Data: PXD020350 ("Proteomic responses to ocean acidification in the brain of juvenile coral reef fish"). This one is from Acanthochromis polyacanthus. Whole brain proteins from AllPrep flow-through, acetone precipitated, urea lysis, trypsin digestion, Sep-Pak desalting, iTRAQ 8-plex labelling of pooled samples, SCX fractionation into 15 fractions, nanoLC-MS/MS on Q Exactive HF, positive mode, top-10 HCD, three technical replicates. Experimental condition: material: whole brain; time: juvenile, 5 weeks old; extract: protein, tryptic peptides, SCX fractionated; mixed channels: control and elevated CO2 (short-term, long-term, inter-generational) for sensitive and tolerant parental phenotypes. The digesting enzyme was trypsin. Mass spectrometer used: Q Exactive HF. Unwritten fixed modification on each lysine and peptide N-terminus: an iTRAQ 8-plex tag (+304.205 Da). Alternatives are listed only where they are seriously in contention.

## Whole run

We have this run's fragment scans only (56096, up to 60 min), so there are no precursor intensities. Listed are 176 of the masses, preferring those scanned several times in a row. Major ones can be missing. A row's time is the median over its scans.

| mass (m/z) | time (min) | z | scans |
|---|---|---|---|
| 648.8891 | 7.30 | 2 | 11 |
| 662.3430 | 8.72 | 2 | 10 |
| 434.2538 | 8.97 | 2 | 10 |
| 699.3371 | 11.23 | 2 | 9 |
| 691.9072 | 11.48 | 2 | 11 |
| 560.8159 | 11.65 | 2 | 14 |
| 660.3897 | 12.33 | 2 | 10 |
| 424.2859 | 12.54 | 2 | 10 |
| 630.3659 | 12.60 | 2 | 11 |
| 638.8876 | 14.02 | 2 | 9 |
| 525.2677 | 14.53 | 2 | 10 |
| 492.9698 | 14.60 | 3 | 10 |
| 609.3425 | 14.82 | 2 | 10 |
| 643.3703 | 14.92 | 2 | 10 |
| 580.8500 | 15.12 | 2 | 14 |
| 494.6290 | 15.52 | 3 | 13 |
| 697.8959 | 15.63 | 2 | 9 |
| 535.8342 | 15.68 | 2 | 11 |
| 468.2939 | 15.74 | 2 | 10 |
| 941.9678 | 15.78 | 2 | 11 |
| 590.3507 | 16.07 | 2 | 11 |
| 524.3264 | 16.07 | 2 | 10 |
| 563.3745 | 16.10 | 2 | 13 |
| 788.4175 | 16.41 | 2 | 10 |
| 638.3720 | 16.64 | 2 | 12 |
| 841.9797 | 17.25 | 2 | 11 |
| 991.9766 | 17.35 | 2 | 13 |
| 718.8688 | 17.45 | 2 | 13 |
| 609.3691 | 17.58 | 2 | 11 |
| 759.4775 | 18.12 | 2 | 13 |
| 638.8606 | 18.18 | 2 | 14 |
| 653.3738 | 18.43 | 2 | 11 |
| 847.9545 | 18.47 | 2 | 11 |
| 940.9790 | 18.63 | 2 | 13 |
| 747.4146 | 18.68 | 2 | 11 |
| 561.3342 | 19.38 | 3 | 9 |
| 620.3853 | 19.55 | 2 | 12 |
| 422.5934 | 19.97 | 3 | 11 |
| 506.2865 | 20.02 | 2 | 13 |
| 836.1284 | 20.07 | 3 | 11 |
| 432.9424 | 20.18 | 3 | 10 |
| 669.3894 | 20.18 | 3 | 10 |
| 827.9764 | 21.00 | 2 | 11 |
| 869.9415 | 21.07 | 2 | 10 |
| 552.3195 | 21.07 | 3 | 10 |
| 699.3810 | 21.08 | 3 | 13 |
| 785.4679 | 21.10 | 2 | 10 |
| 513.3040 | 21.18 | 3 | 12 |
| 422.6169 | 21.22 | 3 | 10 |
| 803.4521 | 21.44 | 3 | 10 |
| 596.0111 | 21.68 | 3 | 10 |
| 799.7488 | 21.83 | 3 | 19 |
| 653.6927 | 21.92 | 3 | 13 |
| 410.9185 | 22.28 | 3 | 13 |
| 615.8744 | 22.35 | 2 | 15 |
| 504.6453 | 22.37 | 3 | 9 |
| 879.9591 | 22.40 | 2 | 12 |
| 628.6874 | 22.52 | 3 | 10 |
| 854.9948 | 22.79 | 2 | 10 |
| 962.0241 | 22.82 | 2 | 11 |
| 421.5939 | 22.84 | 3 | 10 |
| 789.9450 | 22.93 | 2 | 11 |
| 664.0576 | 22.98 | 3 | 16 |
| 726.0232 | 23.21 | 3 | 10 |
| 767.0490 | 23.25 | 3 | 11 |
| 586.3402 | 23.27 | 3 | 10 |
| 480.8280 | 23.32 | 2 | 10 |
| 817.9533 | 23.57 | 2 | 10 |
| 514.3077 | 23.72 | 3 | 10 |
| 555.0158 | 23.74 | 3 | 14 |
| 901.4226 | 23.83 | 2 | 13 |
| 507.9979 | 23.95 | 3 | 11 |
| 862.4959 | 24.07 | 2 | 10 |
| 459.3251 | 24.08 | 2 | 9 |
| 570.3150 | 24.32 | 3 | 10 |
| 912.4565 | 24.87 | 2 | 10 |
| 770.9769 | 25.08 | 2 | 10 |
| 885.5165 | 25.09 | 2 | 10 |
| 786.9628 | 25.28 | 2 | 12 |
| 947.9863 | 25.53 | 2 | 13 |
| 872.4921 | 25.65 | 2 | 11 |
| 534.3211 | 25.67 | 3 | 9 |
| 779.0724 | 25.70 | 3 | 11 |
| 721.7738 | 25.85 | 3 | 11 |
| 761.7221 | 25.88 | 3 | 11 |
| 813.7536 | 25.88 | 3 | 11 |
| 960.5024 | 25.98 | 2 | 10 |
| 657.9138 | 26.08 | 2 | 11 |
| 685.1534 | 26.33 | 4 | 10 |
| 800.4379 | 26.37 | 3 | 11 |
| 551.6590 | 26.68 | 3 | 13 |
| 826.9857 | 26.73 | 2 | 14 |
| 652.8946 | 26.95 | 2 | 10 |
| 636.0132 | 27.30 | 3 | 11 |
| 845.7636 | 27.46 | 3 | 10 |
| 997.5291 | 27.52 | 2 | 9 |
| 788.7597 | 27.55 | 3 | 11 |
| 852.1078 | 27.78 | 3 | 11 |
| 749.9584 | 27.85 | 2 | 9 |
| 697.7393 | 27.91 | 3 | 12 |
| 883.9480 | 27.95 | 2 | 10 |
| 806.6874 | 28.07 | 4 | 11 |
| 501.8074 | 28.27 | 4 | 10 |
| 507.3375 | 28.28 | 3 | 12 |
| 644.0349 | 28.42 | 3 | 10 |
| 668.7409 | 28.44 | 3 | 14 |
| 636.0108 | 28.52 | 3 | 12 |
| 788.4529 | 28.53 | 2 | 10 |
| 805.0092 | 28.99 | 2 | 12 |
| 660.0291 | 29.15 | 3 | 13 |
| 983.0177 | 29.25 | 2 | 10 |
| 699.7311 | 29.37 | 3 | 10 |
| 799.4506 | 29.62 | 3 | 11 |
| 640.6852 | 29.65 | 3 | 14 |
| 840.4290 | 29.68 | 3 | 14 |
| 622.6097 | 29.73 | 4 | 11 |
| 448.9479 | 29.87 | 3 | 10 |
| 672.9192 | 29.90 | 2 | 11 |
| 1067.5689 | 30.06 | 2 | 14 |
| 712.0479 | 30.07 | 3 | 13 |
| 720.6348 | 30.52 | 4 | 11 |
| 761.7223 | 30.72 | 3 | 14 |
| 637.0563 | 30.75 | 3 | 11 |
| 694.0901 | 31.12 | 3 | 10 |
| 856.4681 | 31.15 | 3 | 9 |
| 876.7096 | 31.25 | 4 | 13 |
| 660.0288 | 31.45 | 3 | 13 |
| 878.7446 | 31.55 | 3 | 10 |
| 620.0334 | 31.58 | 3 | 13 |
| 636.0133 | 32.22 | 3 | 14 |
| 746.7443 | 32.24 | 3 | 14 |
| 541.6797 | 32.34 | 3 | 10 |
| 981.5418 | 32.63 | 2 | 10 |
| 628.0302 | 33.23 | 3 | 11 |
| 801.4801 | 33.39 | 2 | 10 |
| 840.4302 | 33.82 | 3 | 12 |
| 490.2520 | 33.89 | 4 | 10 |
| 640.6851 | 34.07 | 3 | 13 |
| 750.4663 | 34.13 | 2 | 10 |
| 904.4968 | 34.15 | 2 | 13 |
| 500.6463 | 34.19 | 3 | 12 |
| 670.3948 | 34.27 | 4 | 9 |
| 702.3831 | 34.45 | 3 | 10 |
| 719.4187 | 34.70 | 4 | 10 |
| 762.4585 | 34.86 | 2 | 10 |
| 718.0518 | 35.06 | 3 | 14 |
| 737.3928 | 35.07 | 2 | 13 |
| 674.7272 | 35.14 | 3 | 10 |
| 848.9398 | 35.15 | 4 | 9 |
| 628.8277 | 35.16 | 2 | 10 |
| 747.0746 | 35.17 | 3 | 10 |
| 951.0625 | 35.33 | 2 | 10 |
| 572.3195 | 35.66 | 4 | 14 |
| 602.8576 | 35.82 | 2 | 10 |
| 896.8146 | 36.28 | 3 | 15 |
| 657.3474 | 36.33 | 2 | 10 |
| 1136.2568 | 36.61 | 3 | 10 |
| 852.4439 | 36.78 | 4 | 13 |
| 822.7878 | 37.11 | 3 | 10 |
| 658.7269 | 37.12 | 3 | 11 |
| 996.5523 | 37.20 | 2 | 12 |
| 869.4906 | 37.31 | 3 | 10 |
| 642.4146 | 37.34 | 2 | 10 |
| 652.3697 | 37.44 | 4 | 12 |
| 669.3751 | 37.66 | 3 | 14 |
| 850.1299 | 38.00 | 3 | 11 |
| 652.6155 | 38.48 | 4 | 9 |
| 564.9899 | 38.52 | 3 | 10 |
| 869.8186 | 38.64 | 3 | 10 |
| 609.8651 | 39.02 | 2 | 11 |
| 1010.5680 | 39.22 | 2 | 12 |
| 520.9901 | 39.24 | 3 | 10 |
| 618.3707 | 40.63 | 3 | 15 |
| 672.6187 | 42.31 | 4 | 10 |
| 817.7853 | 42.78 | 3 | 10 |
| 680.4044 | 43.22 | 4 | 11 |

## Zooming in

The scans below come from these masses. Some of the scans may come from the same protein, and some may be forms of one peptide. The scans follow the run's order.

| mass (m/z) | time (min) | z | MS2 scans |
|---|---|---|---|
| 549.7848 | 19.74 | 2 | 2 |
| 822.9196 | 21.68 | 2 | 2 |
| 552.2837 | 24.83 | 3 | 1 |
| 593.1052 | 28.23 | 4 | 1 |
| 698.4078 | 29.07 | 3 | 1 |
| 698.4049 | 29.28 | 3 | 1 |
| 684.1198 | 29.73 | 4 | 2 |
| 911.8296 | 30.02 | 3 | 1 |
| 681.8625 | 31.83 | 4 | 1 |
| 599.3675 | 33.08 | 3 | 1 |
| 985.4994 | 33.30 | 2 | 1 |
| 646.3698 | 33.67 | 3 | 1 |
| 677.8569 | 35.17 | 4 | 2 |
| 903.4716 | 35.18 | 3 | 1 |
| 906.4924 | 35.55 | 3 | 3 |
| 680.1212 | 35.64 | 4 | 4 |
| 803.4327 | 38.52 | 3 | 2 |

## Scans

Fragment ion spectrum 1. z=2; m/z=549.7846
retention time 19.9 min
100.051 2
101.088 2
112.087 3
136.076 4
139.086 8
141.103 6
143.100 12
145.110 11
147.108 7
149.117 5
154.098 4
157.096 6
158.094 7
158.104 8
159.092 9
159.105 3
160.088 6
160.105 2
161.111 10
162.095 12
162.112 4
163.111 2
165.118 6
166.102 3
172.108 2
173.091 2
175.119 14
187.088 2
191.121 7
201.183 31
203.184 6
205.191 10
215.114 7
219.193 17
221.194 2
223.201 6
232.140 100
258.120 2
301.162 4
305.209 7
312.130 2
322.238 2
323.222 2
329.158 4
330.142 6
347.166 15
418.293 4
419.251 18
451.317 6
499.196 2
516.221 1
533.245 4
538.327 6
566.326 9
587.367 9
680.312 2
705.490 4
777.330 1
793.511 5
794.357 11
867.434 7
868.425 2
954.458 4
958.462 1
Peak annotations:
- 112.087: imm(R-NH3)
- 158.094: y1-NH3
- 175.119: y1
- 215.114: y2-NH3
- 232.140: y2
- 419.251: b2
- 516.221: y5-NH3
- 533.245: y5
- 538.327: a3
- 566.326: b3
- 680.312: y6
- 867.434: b6
Candidate sequences: {"GGFPM(ox)GGR": "speculative"}
From: Cleavage and polyadenylation specificity factor subunit 6 (A0A3Q1FLL3), if the peptide is right

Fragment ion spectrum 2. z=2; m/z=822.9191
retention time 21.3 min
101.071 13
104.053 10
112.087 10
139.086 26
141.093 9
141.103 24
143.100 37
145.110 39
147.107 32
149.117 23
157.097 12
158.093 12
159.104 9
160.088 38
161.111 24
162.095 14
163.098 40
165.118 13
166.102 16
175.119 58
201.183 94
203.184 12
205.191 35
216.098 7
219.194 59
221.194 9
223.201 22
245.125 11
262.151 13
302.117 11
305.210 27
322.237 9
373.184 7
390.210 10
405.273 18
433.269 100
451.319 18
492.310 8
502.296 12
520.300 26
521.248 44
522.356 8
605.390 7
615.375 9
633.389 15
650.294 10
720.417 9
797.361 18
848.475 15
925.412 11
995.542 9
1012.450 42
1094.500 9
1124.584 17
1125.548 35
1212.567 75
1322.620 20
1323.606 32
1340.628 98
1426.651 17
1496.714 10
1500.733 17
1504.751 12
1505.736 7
Peak annotations:
- 101.071: imm(Q)
- 104.053: imm(M)
- 112.087: imm(R-NH3)
- 158.093: y1-NH3
- 175.119: y1
- 245.125: y2-NH3
- 262.151: y2
- 305.210: cleaved tag
- 373.184: y3-NH3
- 390.210: y3
- 405.273: a1
- 433.269: b1
- 492.310: a2
- 502.296: b2-H2O
- 520.300: b2
- 521.248: y4
- 605.390: a3
- 615.375: b3-H2O
- 633.389: b3
- 650.294: y5
- 720.417: b4
- 797.361: y6
- 848.475: b5
- 925.412: y7
- 995.542: b6
- 1012.450: y8
- 1124.584: b7
- 1125.548: y9
- 1212.567: y10
Candidate sequences: {"QSLSQFEMQSR": "firm"}
From: Cleavage and polyadenylation specificity factor subunit 6 (A0A3Q1FLL3)

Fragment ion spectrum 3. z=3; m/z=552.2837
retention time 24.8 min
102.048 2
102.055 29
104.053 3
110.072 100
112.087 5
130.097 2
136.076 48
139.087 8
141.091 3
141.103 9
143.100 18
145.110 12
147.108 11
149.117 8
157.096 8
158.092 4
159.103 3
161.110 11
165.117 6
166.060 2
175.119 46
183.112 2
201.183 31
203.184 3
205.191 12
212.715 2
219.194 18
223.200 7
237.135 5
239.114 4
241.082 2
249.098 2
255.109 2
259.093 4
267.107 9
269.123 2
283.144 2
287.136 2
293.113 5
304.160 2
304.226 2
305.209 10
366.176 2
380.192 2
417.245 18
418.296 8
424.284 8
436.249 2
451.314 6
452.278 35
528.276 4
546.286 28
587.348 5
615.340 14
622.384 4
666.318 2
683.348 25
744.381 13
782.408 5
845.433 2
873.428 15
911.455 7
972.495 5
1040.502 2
Peak annotations:
- 102.055: imm(E)
- 110.072: imm(H)
- 112.087: imm(R-NH3)
- 136.076: imm(Y)
- 158.092: y1-NH3
- 175.119: y1
- 237.135: internal VH
- 239.114: internal HE-CO
- 241.082: internal EE-H2O
- 249.098: internal HE-H2O
- 259.093: internal EE
- 267.107: internal HE
- 287.136: y2-NH3
- 293.113: internal YE
- 304.160: y2
- 305.209: cleaved tag
- 366.176: internal EVH
- 380.192: internal HEL
- 417.245: y3
- 424.284: a1
- 452.278: b1
- 528.276: y4-H2O
- 546.286: y4
- 587.348: a2
- 615.340: b2
- 666.318: y5-NH3
- 683.348: y5
- 744.381: b3
- 782.408: y6
- 845.433: a4
- 873.428: b4
- 911.455: y7
- 972.495: b5
- 1040.502: y8
Candidate sequences: {"FYEEVHELER": "firm"}
From: Nucleosome assembly protein 1-like 4a (A0A3Q1F2G9)

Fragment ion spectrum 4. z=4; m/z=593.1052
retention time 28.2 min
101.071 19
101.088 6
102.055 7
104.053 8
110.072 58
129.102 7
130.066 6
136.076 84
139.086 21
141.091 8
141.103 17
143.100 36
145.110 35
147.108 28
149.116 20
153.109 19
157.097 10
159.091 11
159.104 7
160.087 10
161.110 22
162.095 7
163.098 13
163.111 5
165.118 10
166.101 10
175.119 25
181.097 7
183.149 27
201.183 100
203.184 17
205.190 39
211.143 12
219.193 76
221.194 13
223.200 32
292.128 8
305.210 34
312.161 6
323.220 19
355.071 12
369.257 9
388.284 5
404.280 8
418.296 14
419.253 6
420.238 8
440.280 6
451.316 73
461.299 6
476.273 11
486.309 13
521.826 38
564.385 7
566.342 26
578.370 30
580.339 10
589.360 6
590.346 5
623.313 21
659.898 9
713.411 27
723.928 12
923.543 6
Peak annotations:
- 101.071: imm(Q)
- 136.076: imm(Y)
- 305.210: cleaved tag
- 369.257: b1++
- 451.316: y1
- 486.309: b3++
- 521.826: b4++
- 566.342: y2
- 578.370: b5++
- 659.898: b6++
- 713.411: y3
- 723.928: b7++
- 923.543: y5
Candidate sequences: {"KYAALYQPLFDK": "firm"}
From: Nucleosome assembly protein 1-like 4a (A0A3Q1F2G9)

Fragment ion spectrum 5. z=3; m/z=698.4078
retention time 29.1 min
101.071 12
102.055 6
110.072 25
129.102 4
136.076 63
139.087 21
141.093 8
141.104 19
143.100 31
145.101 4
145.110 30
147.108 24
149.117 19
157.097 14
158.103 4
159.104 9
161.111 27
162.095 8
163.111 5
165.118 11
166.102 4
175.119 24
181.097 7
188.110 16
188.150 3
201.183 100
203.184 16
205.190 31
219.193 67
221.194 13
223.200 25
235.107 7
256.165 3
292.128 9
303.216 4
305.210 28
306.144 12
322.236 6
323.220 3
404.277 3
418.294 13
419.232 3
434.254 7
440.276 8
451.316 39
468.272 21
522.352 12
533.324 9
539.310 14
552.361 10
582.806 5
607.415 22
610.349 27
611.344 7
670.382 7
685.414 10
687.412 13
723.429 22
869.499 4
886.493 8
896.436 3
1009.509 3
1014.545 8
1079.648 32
Peak annotations:
- 101.071: imm(Q)
- 136.076: imm(Y)
- 175.119: y1
- 256.165: internal AAL
- 305.210: cleaved tag
- 440.276: a1
- 468.272: b1
- 539.310: b2
- 607.415: y2
- 610.349: b3
- 723.429: b4
- 869.499: y4
- 886.493: b5
- 1014.545: b6
- 1079.648: y6
Candidate sequences: {"YAALYQPLFDKR": "firm"}
From: Nucleosome assembly protein 1-like 4a (A0A3Q1F2G9)

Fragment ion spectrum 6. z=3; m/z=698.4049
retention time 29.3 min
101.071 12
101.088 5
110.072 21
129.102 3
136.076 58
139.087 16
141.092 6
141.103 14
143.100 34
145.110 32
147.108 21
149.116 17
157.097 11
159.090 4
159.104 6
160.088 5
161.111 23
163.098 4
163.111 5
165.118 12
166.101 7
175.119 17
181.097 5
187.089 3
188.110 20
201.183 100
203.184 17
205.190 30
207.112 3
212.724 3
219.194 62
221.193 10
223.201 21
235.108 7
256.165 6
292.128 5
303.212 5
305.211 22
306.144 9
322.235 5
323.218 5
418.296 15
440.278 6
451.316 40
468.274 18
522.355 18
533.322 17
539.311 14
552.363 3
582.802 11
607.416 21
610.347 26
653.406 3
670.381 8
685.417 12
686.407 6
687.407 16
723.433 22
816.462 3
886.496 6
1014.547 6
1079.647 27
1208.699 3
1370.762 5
The same precursor as scan 5 and at about the same time. The peaks in common include that scan's b2, b3, b4, b5, b6, y1, y2 and y6.
Peak annotations:
- 101.071: imm(Q)
- 136.076: imm(Y)
- 175.119: y1
- 256.165: internal AAL
- 305.211: cleaved tag
- 440.278: a1
- 468.274: b1
- 539.311: b2
- 607.416: y2
- 610.347: b3
- 723.433: b4
- 886.496: b5
- 1014.547: b6
- 1079.647: y6
- 1370.762: y8
Candidate sequences: {"YAALYQPLFDKR": "firm"}
From: Nucleosome assembly protein 1-like 4a (A0A3Q1F2G9)

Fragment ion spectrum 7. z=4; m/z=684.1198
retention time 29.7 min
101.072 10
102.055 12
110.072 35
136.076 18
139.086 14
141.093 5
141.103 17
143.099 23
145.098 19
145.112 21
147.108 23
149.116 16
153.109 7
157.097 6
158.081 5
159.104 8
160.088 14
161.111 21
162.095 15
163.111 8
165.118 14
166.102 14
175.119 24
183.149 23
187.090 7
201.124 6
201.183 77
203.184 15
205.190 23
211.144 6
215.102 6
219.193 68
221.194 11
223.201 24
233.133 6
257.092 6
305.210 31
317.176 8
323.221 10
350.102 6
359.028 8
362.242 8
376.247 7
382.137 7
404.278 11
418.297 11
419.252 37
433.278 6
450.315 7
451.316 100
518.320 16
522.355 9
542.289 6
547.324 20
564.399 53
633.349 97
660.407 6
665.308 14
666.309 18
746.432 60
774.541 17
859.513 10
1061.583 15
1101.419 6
Peak annotations:
- 101.072: imm(Q)
- 102.055: imm(E)
- 110.072: imm(H)
- 305.210: cleaved tag
- 350.102: internal SDM(ox)
- 382.137: internal EHD
- 419.252: b1
- 451.316: y1
- 518.320: b2
- 564.399: y2
- 633.349: b3
- 746.432: b4
- 774.541: y4
- 859.513: b5
- 1061.583: b7
Candidate sequences: {"NVDLLSDM(ox)LQEHDEPILK": "firm"}
From: a variant or close relative of Nucleosome assembly protein 1-like 4a (A0A3Q1F2G9)

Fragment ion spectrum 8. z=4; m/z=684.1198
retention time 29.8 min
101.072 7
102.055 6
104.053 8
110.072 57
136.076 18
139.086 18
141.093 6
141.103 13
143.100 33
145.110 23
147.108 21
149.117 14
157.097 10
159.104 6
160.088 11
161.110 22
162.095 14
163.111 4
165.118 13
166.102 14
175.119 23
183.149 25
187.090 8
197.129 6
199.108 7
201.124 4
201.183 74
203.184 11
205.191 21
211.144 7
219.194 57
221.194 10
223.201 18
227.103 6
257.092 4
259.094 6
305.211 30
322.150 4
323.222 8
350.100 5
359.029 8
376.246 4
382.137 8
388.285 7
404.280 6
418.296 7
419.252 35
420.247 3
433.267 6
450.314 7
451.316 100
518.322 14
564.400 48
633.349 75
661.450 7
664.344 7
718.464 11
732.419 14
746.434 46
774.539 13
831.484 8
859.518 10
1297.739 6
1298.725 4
Same precursor as scan 7 and at about the same time. Recurring here: scan 7's b1, b2, b3, b4, b5, y1, y2 and y4.
Peak annotations:
- 101.072: imm(Q)
- 102.055: imm(E)
- 104.053: imm(M)
- 110.072: imm(H)
- 305.211: cleaved tag
- 350.100: internal SDM(ox)
- 382.137: internal EHD
- 419.252: b1
- 451.316: y1
- 518.322: b2
- 564.400: y2
- 633.349: b3
- 746.434: b4
- 774.539: y4
- 859.518: b5
Candidate sequences: {"NVDLLSDM(ox)LQEHDEPILK": "good"}
From: a variant or close relative of Nucleosome assembly protein 1-like 4a (A0A3Q1F2G9)

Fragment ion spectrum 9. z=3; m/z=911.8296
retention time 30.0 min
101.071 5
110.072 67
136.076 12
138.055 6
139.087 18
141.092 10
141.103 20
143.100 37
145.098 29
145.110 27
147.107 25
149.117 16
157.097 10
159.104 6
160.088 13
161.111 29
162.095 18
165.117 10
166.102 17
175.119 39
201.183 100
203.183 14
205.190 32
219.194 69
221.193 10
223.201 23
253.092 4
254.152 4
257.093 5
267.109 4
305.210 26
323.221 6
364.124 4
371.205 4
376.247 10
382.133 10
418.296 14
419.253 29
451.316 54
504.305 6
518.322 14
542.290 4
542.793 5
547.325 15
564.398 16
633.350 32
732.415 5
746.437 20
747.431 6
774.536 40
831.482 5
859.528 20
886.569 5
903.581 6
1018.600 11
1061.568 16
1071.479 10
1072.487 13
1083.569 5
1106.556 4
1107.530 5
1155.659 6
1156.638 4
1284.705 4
Same neutral mass as scan 7, in a different charge state and at about the same time. Shared peaks include scan 7's b2, b3, b4, b5, b7, y1, y2 and y4.
Peak annotations:
- 101.071: imm(Q)
- 110.072: imm(H)
- 305.210: cleaved tag
- 364.124: internal EHD-H2O
- 382.133: internal EHD
- 419.253: b1
- 451.316: y1
- 518.322: b2
- 564.398: y2
- 633.350: b3
- 746.437: b4
- 774.536: y4
- 859.528: b5
- 903.581: y5
- 1018.600: y6
- 1061.568: b7
- 1155.659: y7
- 1284.705: y8
Candidate sequences: {"NVDLLSDM(ox)LQEHDEPILK": "good"}
From: a variant or close relative of Nucleosome assembly protein 1-like 4a (A0A3Q1F2G9)

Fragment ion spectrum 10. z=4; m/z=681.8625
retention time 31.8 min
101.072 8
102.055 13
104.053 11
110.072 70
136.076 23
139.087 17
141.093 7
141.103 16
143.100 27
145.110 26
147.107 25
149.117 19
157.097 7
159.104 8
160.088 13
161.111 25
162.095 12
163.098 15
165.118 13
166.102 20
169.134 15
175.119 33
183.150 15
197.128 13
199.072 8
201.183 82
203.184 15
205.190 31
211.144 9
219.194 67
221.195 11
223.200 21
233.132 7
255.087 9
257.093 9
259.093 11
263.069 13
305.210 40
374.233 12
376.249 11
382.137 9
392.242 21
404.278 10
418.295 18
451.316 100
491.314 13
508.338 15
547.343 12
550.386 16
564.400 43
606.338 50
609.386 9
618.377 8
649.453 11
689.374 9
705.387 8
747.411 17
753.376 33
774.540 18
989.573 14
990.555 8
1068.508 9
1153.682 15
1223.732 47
Peak annotations:
- 101.072: imm(Q)
- 102.055: imm(E)
- 104.053: imm(M)
- 110.072: imm(H)
- 305.210: cleaved tag
- 382.137: internal EHD
- 392.242: b1
- 451.316: y1
- 491.314: b2
- 564.400: y2
- 606.338: b3
- 689.374: b4-CH4SO
- 753.376: b4
- 774.540: y4
- 1068.508: b7
Candidate sequences: {"SVDM(ox)LSDMLQEHDEPILK": "good"}
From: Nucleosome assembly protein 1-like 4a (A0A3Q1F2G9)

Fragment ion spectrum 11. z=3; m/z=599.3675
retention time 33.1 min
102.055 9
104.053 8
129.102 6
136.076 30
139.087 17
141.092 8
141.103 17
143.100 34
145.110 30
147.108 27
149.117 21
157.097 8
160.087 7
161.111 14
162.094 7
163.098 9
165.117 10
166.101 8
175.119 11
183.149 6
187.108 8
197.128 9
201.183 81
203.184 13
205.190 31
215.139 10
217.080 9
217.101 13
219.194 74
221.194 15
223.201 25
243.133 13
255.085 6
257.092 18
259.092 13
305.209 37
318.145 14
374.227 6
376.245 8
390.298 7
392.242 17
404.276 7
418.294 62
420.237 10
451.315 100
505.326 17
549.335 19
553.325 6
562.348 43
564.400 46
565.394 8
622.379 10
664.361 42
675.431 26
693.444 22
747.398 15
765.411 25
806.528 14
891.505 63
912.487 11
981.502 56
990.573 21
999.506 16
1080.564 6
Peak annotations:
- 102.055: imm(E)
- 305.209: cleaved tag
- 392.242: b1
- 451.315: y1
- 505.326: b2
- 562.348: b3
- 564.400: y2
- 675.431: b4
- 693.444: y3
- 806.528: y4
- 891.505: b6
- 990.573: b7
Candidate sequences: {"SIGITDVLEIK": "firm"}
From: Cleavage and polyadenylation specificity factor subunit 6 (A0A3Q1FLL3)

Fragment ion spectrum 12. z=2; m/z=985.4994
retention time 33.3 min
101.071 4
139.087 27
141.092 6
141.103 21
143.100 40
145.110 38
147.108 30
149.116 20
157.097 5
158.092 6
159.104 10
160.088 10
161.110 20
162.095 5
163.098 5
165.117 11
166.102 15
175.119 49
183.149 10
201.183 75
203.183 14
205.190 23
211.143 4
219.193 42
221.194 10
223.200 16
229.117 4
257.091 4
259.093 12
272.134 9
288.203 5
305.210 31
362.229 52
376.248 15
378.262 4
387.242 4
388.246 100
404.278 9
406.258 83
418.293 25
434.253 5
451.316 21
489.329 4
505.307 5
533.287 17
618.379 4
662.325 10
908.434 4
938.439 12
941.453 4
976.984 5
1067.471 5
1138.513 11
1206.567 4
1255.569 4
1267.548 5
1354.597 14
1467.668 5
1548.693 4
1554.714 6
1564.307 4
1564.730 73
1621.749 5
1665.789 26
Peak annotations:
- 158.092: y1-NH3
- 175.119: y1
- 272.134: y2-NH3
- 305.210: cleaved tag
- 378.262: a1
- 406.258: b1
- 533.287: y4
- 662.325: y5
- 938.439: y7
- 976.984: parent-NH3++
- 1067.471: y8
- 1138.513: y9
- 1267.548: y10
- 1354.597: y11
- 1467.668: y12
- 1564.730: y13
Candidate sequences: {"TPLSEAEFEEIMNR": "firm"}
From: Cleavage and polyadenylation specificity factor subunit 6 (A0A3Q1FLL3)

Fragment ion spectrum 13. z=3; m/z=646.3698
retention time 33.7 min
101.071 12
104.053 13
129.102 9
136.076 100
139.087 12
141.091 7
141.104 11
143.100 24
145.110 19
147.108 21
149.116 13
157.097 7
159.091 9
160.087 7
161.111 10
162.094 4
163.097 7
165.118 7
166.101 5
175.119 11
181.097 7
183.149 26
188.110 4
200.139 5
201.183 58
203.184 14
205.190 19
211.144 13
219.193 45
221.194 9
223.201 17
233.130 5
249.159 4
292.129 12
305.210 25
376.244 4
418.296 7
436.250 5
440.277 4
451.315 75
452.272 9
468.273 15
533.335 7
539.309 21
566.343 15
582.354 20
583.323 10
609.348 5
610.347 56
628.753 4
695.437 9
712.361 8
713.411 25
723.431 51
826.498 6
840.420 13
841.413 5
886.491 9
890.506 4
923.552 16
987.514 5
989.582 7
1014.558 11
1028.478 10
Compared with scan 6, this peptide measures about 156.11 Da lighter. Shared peaks include that scan's b1, b2, b3, b4, b5 and b6. Moved by the same mass: scan 6's y2 to 451.315 (y1 here), y6 to 923.552 (y5 here).
Peak annotations:
- 101.071: imm(Q)
- 136.076: imm(Y)
- 183.149: internal PL-CO
- 211.144: internal PL
- 292.129: internal YQ
- 305.210: cleaved tag
- 440.277: a1
- 451.315: y1
- 468.273: b1
- 539.309: b2
- 566.343: y2
- 582.354: a3
- 610.347: b3
- 695.437: a4
- 713.411: y3
- 723.431: b4
- 826.498: y4
- 886.491: b5
- 923.552: y5
- 1014.558: b6
Candidate sequences: {"YAALYQPLFDK": "firm"}
From: Nucleosome assembly protein 1-like 4a (A0A3Q1F2G9)

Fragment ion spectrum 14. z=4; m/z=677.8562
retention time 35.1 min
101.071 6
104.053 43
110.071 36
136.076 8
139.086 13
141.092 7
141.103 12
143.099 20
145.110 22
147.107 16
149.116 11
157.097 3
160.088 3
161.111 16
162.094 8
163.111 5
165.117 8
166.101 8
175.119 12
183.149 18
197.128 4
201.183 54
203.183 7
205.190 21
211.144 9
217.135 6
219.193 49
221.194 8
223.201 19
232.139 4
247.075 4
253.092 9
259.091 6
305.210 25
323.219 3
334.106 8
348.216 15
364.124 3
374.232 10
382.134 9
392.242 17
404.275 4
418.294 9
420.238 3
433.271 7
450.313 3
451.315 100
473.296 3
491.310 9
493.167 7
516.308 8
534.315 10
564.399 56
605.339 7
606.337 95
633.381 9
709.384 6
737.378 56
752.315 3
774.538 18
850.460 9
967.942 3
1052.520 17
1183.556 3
Against scan 10, this peptide measures about 16.03 Da lighter. The peaks in common include scan 10's b1, b2, b3, y1, y2 and y4.
Peak annotations:
- 101.071: imm(Q)
- 104.053: imm(M)
- 110.071: imm(H)
- 183.149: internal PI-CO
- 211.144: internal PI
- 247.075: internal DM
- 253.092: internal HD
- 305.210: cleaved tag
- 334.106: internal SDM
- 364.124: internal EHD-H2O
- 382.134: internal EHD
- 392.242: b1
- 451.315: y1
- 473.296: b2-H2O
- 491.310: b2
- 564.399: y2
- 606.337: b3
- 709.384: a4
- 737.378: b4
- 774.538: y4
- 850.460: b5
- 967.942: b14++
- 1052.520: b7
- 1183.556: b8
Candidate sequences: {"SVDMLSDMLQEHDEPILK": "firm"}
From: Nucleosome assembly protein 1-like 4a (A0A3Q1F2G9)

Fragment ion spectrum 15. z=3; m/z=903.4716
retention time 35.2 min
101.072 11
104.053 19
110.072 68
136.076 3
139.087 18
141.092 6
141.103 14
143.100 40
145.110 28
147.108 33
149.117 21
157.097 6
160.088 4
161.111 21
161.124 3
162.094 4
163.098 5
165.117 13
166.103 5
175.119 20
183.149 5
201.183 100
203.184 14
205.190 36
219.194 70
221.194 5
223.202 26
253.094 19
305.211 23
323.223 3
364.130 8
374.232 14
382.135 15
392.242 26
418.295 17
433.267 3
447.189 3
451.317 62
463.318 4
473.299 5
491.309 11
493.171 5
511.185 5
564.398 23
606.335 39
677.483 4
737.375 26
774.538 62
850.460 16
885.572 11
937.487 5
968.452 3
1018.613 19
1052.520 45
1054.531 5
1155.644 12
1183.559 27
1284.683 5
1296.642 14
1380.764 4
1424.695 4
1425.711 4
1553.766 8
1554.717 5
Same neutral mass as scan 14, in a different charge state and at about the same time. The peaks in common include that scan's b3, b4, b5, b7, b8, y1, y2 and y4.
Peak annotations:
- 101.072: imm(Q)
- 104.053: imm(M)
- 110.072: imm(H)
- 253.094: internal HD
- 305.211: cleaved tag
- 382.135: internal EHD
- 392.242: b1
- 447.189: internal DMLS
- 451.317: y1
- 463.318: a2
- 473.299: b2-H2O
- 491.309: b2
- 564.398: y2
- 606.335: b3
- 677.483: y3
- 737.375: b4
- 774.538: y4
- 850.460: b5
- 885.572: y5-H2O
- 937.487: b6
- 1018.613: y6
- 1052.520: b7
- 1183.559: b8
- 1296.642: b9
- 1424.695: b10
Candidate sequences: {"SVDMLSDMLQEHDEPILK": "firm"}
From: Nucleosome assembly protein 1-like 4a (A0A3Q1F2G9)

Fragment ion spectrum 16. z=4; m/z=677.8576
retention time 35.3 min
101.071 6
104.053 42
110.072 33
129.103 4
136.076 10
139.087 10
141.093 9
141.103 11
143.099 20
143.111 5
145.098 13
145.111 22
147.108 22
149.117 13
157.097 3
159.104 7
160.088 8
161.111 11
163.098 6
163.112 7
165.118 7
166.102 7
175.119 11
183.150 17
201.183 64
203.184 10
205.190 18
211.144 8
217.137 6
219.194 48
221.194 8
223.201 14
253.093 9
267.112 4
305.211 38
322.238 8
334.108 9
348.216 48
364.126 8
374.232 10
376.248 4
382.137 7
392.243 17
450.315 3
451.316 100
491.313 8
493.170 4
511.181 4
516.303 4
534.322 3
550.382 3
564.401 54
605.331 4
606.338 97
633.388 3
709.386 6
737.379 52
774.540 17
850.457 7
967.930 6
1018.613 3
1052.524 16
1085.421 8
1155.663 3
The same precursor as scan 14 and at about the same time. Recurring here: scan 14's b3, b4, b5, b7, b14++, y1, y2 and y4.
Peak annotations:
- 101.071: imm(Q)
- 104.053: imm(M)
- 110.072: imm(H)
- 183.150: internal PI-CO
- 211.144: internal PI
- 253.093: internal HD
- 305.211: cleaved tag
- 334.108: internal SDM
- 364.126: internal EHD-H2O
- 382.137: internal EHD
- 392.243: b1
- 451.316: y1
- 491.313: b2
- 564.401: y2
- 606.338: b3
- 709.386: a4
- 737.379: b4
- 774.540: y4
- 850.457: b5
- 967.930: b14++
- 1018.613: y6
- 1052.524: b7
- 1155.663: y7
Candidate sequences: {"SVDMLSDMLQEHDEPILK": "firm"}
From: Nucleosome assembly protein 1-like 4a (A0A3Q1F2G9)

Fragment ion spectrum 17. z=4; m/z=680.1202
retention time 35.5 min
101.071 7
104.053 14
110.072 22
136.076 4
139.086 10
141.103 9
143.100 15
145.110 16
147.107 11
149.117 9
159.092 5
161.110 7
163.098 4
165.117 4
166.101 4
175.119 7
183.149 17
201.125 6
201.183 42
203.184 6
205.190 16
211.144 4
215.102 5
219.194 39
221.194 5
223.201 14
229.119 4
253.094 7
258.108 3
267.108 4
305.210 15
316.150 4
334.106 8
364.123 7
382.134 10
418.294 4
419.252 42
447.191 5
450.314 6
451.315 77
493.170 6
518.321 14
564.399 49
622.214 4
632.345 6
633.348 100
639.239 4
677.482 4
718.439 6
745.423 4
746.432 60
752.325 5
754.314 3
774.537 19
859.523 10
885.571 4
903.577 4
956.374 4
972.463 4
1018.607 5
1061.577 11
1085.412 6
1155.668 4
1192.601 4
Compared with scan 7, this peptide measures about 16.00 Da lighter. Shared peaks include scan 7's b2, b3, b4, b5, b7, y1, y2 and y4.
Peak annotations:
- 101.071: imm(Q)
- 104.053: imm(M)
- 110.072: imm(H)
- 183.149: internal PI-CO
- 211.144: internal PI
- 215.102: internal VD
- 229.119: internal DL
- 253.094: internal HD
- 258.108: internal QE
- 267.108: internal EH
- 305.210: cleaved tag
- 316.150: internal LSD
- 334.106: internal SDM
- 364.123: internal EHD-H2O
- 382.134: internal EHD
- 419.252: b1
- 447.191: internal LSDM
- 451.315: y1
- 518.321: b2
- 564.399: y2
- 633.348: b3
- 677.482: y3
- 718.439: a4
- 746.432: b4
- 774.537: y4
- 859.523: b5
- 885.571: y5-H2O
- 903.577: y5
- 972.463: b14++
- 1018.607: y6
- 1061.577: b7
- 1155.668: y7
- 1192.601: b8
Candidate sequences: {"NVDLLSDMLQEHDEPILK": "firm"}
From: a variant or close relative of Nucleosome assembly protein 1-like 4a (A0A3Q1F2G9)

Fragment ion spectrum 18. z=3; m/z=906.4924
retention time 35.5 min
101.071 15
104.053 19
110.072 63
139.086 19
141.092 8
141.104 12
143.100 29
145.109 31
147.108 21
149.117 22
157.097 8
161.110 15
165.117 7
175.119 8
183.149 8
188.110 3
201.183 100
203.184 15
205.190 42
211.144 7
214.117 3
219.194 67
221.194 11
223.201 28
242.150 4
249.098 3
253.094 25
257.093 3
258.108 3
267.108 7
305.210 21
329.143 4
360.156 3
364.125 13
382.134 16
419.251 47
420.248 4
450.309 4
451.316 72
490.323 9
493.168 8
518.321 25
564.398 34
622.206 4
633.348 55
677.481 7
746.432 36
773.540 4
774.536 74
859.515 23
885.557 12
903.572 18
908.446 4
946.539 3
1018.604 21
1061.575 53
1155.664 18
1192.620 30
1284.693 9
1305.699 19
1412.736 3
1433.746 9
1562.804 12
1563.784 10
The same neutral mass as scan 17, at another charge and at about the same time. The peaks in common include that scan's b8, y1, y2, y3, y4, y5, y6 and y7.
Peak annotations:
- 101.071: imm(Q)
- 104.053: imm(M)
- 110.072: imm(H)
- 183.149: internal PI-CO
- 211.144: internal PI
- 242.150: internal LQ
- 249.098: internal EH-H2O
- 253.094: internal HD
- 258.108: internal QE
- 267.108: internal EH
- 305.210: cleaved tag
- 360.156: internal DML
- 364.125: internal EHD-H2O
- 382.134: internal EHD
- 419.251: b1
- 451.316: y1
- 490.323: a2
- 518.321: b2
- 564.398: y2
- 633.348: b3
- 677.481: y3
- 746.432: b4
- 774.536: y4
- 859.515: b5
- 885.557: y5-H2O
- 903.572: y5
- 946.539: b6
- 1018.604: y6
- 1061.575: b7
- 1155.664: y7
- 1192.620: b8
- 1284.693: y8
- 1305.699: b9
- 1433.746: b10
- 1562.804: b11
Candidate sequences: {"NVDLLSDMLQEHDEPILK": "firm"}
From: a variant or close relative of Nucleosome assembly protein 1-like 4a (A0A3Q1F2G9)

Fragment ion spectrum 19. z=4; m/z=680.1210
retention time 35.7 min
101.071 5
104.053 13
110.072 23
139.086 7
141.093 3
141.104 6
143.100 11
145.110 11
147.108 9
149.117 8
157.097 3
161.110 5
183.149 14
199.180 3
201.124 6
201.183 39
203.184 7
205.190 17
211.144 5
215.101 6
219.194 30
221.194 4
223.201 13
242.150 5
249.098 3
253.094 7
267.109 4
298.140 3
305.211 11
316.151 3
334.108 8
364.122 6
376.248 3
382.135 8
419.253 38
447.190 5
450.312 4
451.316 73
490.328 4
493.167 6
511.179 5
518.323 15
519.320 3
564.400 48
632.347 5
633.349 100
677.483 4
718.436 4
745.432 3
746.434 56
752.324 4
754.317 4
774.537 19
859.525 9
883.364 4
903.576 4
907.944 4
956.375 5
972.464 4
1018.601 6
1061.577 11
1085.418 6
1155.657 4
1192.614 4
Same neutral mass as scan 18, in a different charge state and at about the same time. Recurring here: scan 18's b8, y1, y2, y3, y4, y5, y6 and y7.
Peak annotations:
- 101.071: imm(Q)
- 104.053: imm(M)
- 110.072: imm(H)
- 183.149: internal PI-CO
- 201.124: internal LS
- 211.144: internal PI
- 215.101: internal VD
- 242.150: internal LQ
- 249.098: internal EH-H2O
- 253.094: internal HD
- 267.109: internal EH
- 298.140: internal LSD-H2O
- 305.211: cleaved tag
- 316.151: internal LSD
- 334.108: internal SDM
- 364.122: internal EHD-H2O
- 382.135: internal EHD
- 419.253: b1
- 447.190: internal LSDM
- 451.316: y1
- 490.328: a2
- 511.179: internal EHDE
- 518.323: b2
- 564.400: y2
- 633.349: b3
- 677.483: y3
- 718.436: a4
- 746.434: b4
- 774.537: y4
- 859.525: b5
- 903.576: y5
- 907.944: b13++
- 972.464: b14++
- 1018.601: y6
- 1061.577: b7
- 1155.657: y7
- 1192.614: b8
Candidate sequences: {"NVDLLSDMLQEHDEPILK": "firm"}
From: a variant or close relative of Nucleosome assembly protein 1-like 4a (A0A3Q1F2G9)

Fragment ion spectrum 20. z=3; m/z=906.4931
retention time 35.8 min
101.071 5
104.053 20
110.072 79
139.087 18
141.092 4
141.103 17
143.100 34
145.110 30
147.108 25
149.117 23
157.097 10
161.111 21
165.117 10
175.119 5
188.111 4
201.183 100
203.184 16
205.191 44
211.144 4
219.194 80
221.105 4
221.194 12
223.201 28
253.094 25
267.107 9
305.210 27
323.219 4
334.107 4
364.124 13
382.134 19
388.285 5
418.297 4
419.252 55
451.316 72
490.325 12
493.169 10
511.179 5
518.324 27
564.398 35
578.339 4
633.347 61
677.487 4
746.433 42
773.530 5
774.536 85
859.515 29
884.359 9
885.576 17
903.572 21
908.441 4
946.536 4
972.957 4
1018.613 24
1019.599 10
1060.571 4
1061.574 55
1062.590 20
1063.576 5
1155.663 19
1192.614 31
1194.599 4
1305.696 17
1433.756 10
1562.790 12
The same precursor as scan 18 and at about the same time. Recurring here: scan 18's b11, y1, y2, y3, y4, y5, y6 and y7.
Peak annotations:
- 101.071: imm(Q)
- 104.053: imm(M)
- 110.072: imm(H)
- 211.144: internal PI
- 253.094: internal HD
- 267.107: internal EH
- 305.210: cleaved tag
- 334.107: internal SDM
- 364.124: internal EHD-H2O
- 382.134: internal EHD
- 419.252: b1
- 451.316: y1
- 490.325: a2
- 511.179: internal EHDE
- 518.324: b2
- 564.398: y2
- 578.339: y7++
- 633.347: b3
- 677.487: y3
- 746.433: b4
- 774.536: y4
- 859.515: b5
- 885.576: y5-H2O
- 903.572: y5
- 946.536: b6
- 1018.613: y6
- 1061.574: b7
- 1155.663: y7
- 1192.614: b8
- 1305.696: b9
- 1433.756: b10
- 1562.790: b11
Candidate sequences: {"NVDLLSDMLQEHDEPILK": "firm"}
From: a variant or close relative of Nucleosome assembly protein 1-like 4a (A0A3Q1F2G9)

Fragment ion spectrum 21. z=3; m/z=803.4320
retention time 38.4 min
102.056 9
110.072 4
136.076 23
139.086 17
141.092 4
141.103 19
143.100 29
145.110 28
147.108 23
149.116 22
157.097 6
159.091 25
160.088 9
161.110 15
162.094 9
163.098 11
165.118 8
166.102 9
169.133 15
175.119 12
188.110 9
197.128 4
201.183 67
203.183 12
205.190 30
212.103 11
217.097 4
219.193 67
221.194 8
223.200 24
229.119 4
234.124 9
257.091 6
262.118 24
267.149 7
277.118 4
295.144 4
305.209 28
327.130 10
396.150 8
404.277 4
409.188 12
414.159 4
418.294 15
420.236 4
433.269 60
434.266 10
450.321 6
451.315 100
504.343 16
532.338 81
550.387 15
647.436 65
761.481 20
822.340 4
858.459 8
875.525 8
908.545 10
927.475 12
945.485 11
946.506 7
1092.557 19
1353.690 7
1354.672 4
Peak annotations:
- 305.209: cleaved tag
- 327.130: internal PND
- 409.188: internal FFN
- 414.159: internal PNDS
- 433.269: b1
- 451.315: y1
- 504.343: a2
- 532.338: b2
- 550.387: y2
- 647.436: y3
- 761.481: y4
- 858.459: b5
- 908.545: y5
- 927.475: b6-H2O
- 945.485: b6
- 1092.557: b7
Candidate sequences: {"QVPNDSFFNFFNPVK": "firm"}
From: Nucleosome assembly protein 1-like 4a (A0A3Q1F2G9)

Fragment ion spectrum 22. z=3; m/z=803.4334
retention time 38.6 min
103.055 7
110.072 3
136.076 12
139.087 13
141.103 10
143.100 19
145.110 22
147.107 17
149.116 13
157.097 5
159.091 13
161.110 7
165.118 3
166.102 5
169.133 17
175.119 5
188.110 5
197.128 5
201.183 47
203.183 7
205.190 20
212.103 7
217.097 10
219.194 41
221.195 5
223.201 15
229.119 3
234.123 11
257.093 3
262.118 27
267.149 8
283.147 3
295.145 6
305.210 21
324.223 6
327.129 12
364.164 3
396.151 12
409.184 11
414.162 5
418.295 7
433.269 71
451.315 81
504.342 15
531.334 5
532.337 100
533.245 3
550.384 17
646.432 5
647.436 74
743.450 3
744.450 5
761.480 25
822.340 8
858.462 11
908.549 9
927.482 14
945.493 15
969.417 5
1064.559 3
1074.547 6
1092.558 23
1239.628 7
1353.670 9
The same precursor as scan 21 and at about the same time. Shared peaks include scan 21's b5, b6, b7, y1, y2, y3, y4 and y5.
Peak annotations:
- 169.133: internal VP-CO
- 197.128: internal VP
- 212.103: internal PN
- 234.123: internal FN-CO
- 262.118: internal FN
- 267.149: internal FF-CO
- 295.145: internal FF
- 305.210: cleaved tag
- 324.223: y3++
- 327.129: internal PND
- 409.184: internal FFN
- 414.162: internal PNDS
- 433.269: b1
- 451.315: y1
- 504.342: a2
- 532.337: b2
- 550.384: y2
- 647.436: y3
- 744.450: y4-NH3
- 761.480: y4
- 858.462: b5
- 908.549: y5
- 927.482: b6-H2O
- 945.493: b6
- 1064.559: a7
- 1074.547: b7-H2O
- 1092.558: b7
- 1239.628: b8
- 1353.670: b9
Candidate sequences: {"QVPNDSFFNFFNPVK": "firm"}
From: Nucleosome assembly protein 1-like 4a (A0A3Q1F2G9)

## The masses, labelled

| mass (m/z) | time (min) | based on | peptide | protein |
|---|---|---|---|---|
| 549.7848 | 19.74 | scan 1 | GGFPM(ox)GGR (only a guess) | Cleavage and polyadenylation specificity factor subunit 6 (A0A3Q1FLL3), if the peptide is right |
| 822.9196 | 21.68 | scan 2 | QSLSQFEMQSR | Cleavage and polyadenylation specificity factor subunit 6 (A0A3Q1FLL3) |
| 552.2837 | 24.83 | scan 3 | FYEEVHELER | Nucleosome assembly protein 1-like 4a (A0A3Q1F2G9) |
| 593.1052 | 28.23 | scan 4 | KYAALYQPLFDK | Nucleosome assembly protein 1-like 4a (A0A3Q1F2G9) |
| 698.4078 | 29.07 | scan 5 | YAALYQPLFDKR | Nucleosome assembly protein 1-like 4a (A0A3Q1F2G9) |
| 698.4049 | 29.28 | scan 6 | YAALYQPLFDKR | Nucleosome assembly protein 1-like 4a (A0A3Q1F2G9) |
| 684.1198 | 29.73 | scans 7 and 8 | NVDLLSDM(ox)LQEHDEPILK | a variant or close relative of Nucleosome assembly protein 1-like 4a (A0A3Q1F2G9) |
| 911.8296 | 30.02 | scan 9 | NVDLLSDM(ox)LQEHDEPILK | a variant or close relative of Nucleosome assembly protein 1-like 4a (A0A3Q1F2G9) |
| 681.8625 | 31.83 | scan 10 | SVDM(ox)LSDMLQEHDEPILK | Nucleosome assembly protein 1-like 4a (A0A3Q1F2G9) |
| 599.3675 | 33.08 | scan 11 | SIGITDVLEIK | Cleavage and polyadenylation specificity factor subunit 6 (A0A3Q1FLL3) |
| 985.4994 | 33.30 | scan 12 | TPLSEAEFEEIMNR | Cleavage and polyadenylation specificity factor subunit 6 (A0A3Q1FLL3) |
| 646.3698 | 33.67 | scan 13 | YAALYQPLFDK | Nucleosome assembly protein 1-like 4a (A0A3Q1F2G9) |
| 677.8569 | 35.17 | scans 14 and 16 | SVDMLSDMLQEHDEPILK | Nucleosome assembly protein 1-like 4a (A0A3Q1F2G9) |
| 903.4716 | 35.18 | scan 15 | SVDMLSDMLQEHDEPILK | Nucleosome assembly protein 1-like 4a (A0A3Q1F2G9) |
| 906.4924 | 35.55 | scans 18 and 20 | NVDLLSDMLQEHDEPILK | a variant or close relative of Nucleosome assembly protein 1-like 4a (A0A3Q1F2G9) |
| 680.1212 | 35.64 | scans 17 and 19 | NVDLLSDMLQEHDEPILK | a variant or close relative of Nucleosome assembly protein 1-like 4a (A0A3Q1F2G9) |
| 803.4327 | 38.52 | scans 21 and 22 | QVPNDSFFNFFNPVK | Nucleosome assembly protein 1-like 4a (A0A3Q1F2G9) |

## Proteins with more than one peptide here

- Scans 2, 11 and 12: 3 peptides of Cleavage and polyadenylation specificity factor subunit 6 (A0A3Q1FLL3). These scans cover residues 103-113, 162-172 and 441-454 of its 585 residues. Scan 1 may belong here too.
- Scans 3, 4, 5, 6, 7, 8, 9, 10, 13, 14, 15, 16, 17, 18, 19, 20, 21 and 22: 7 peptides of Nucleosome assembly protein 1-like 4a (A0A3Q1F2G9) or of its close relatives.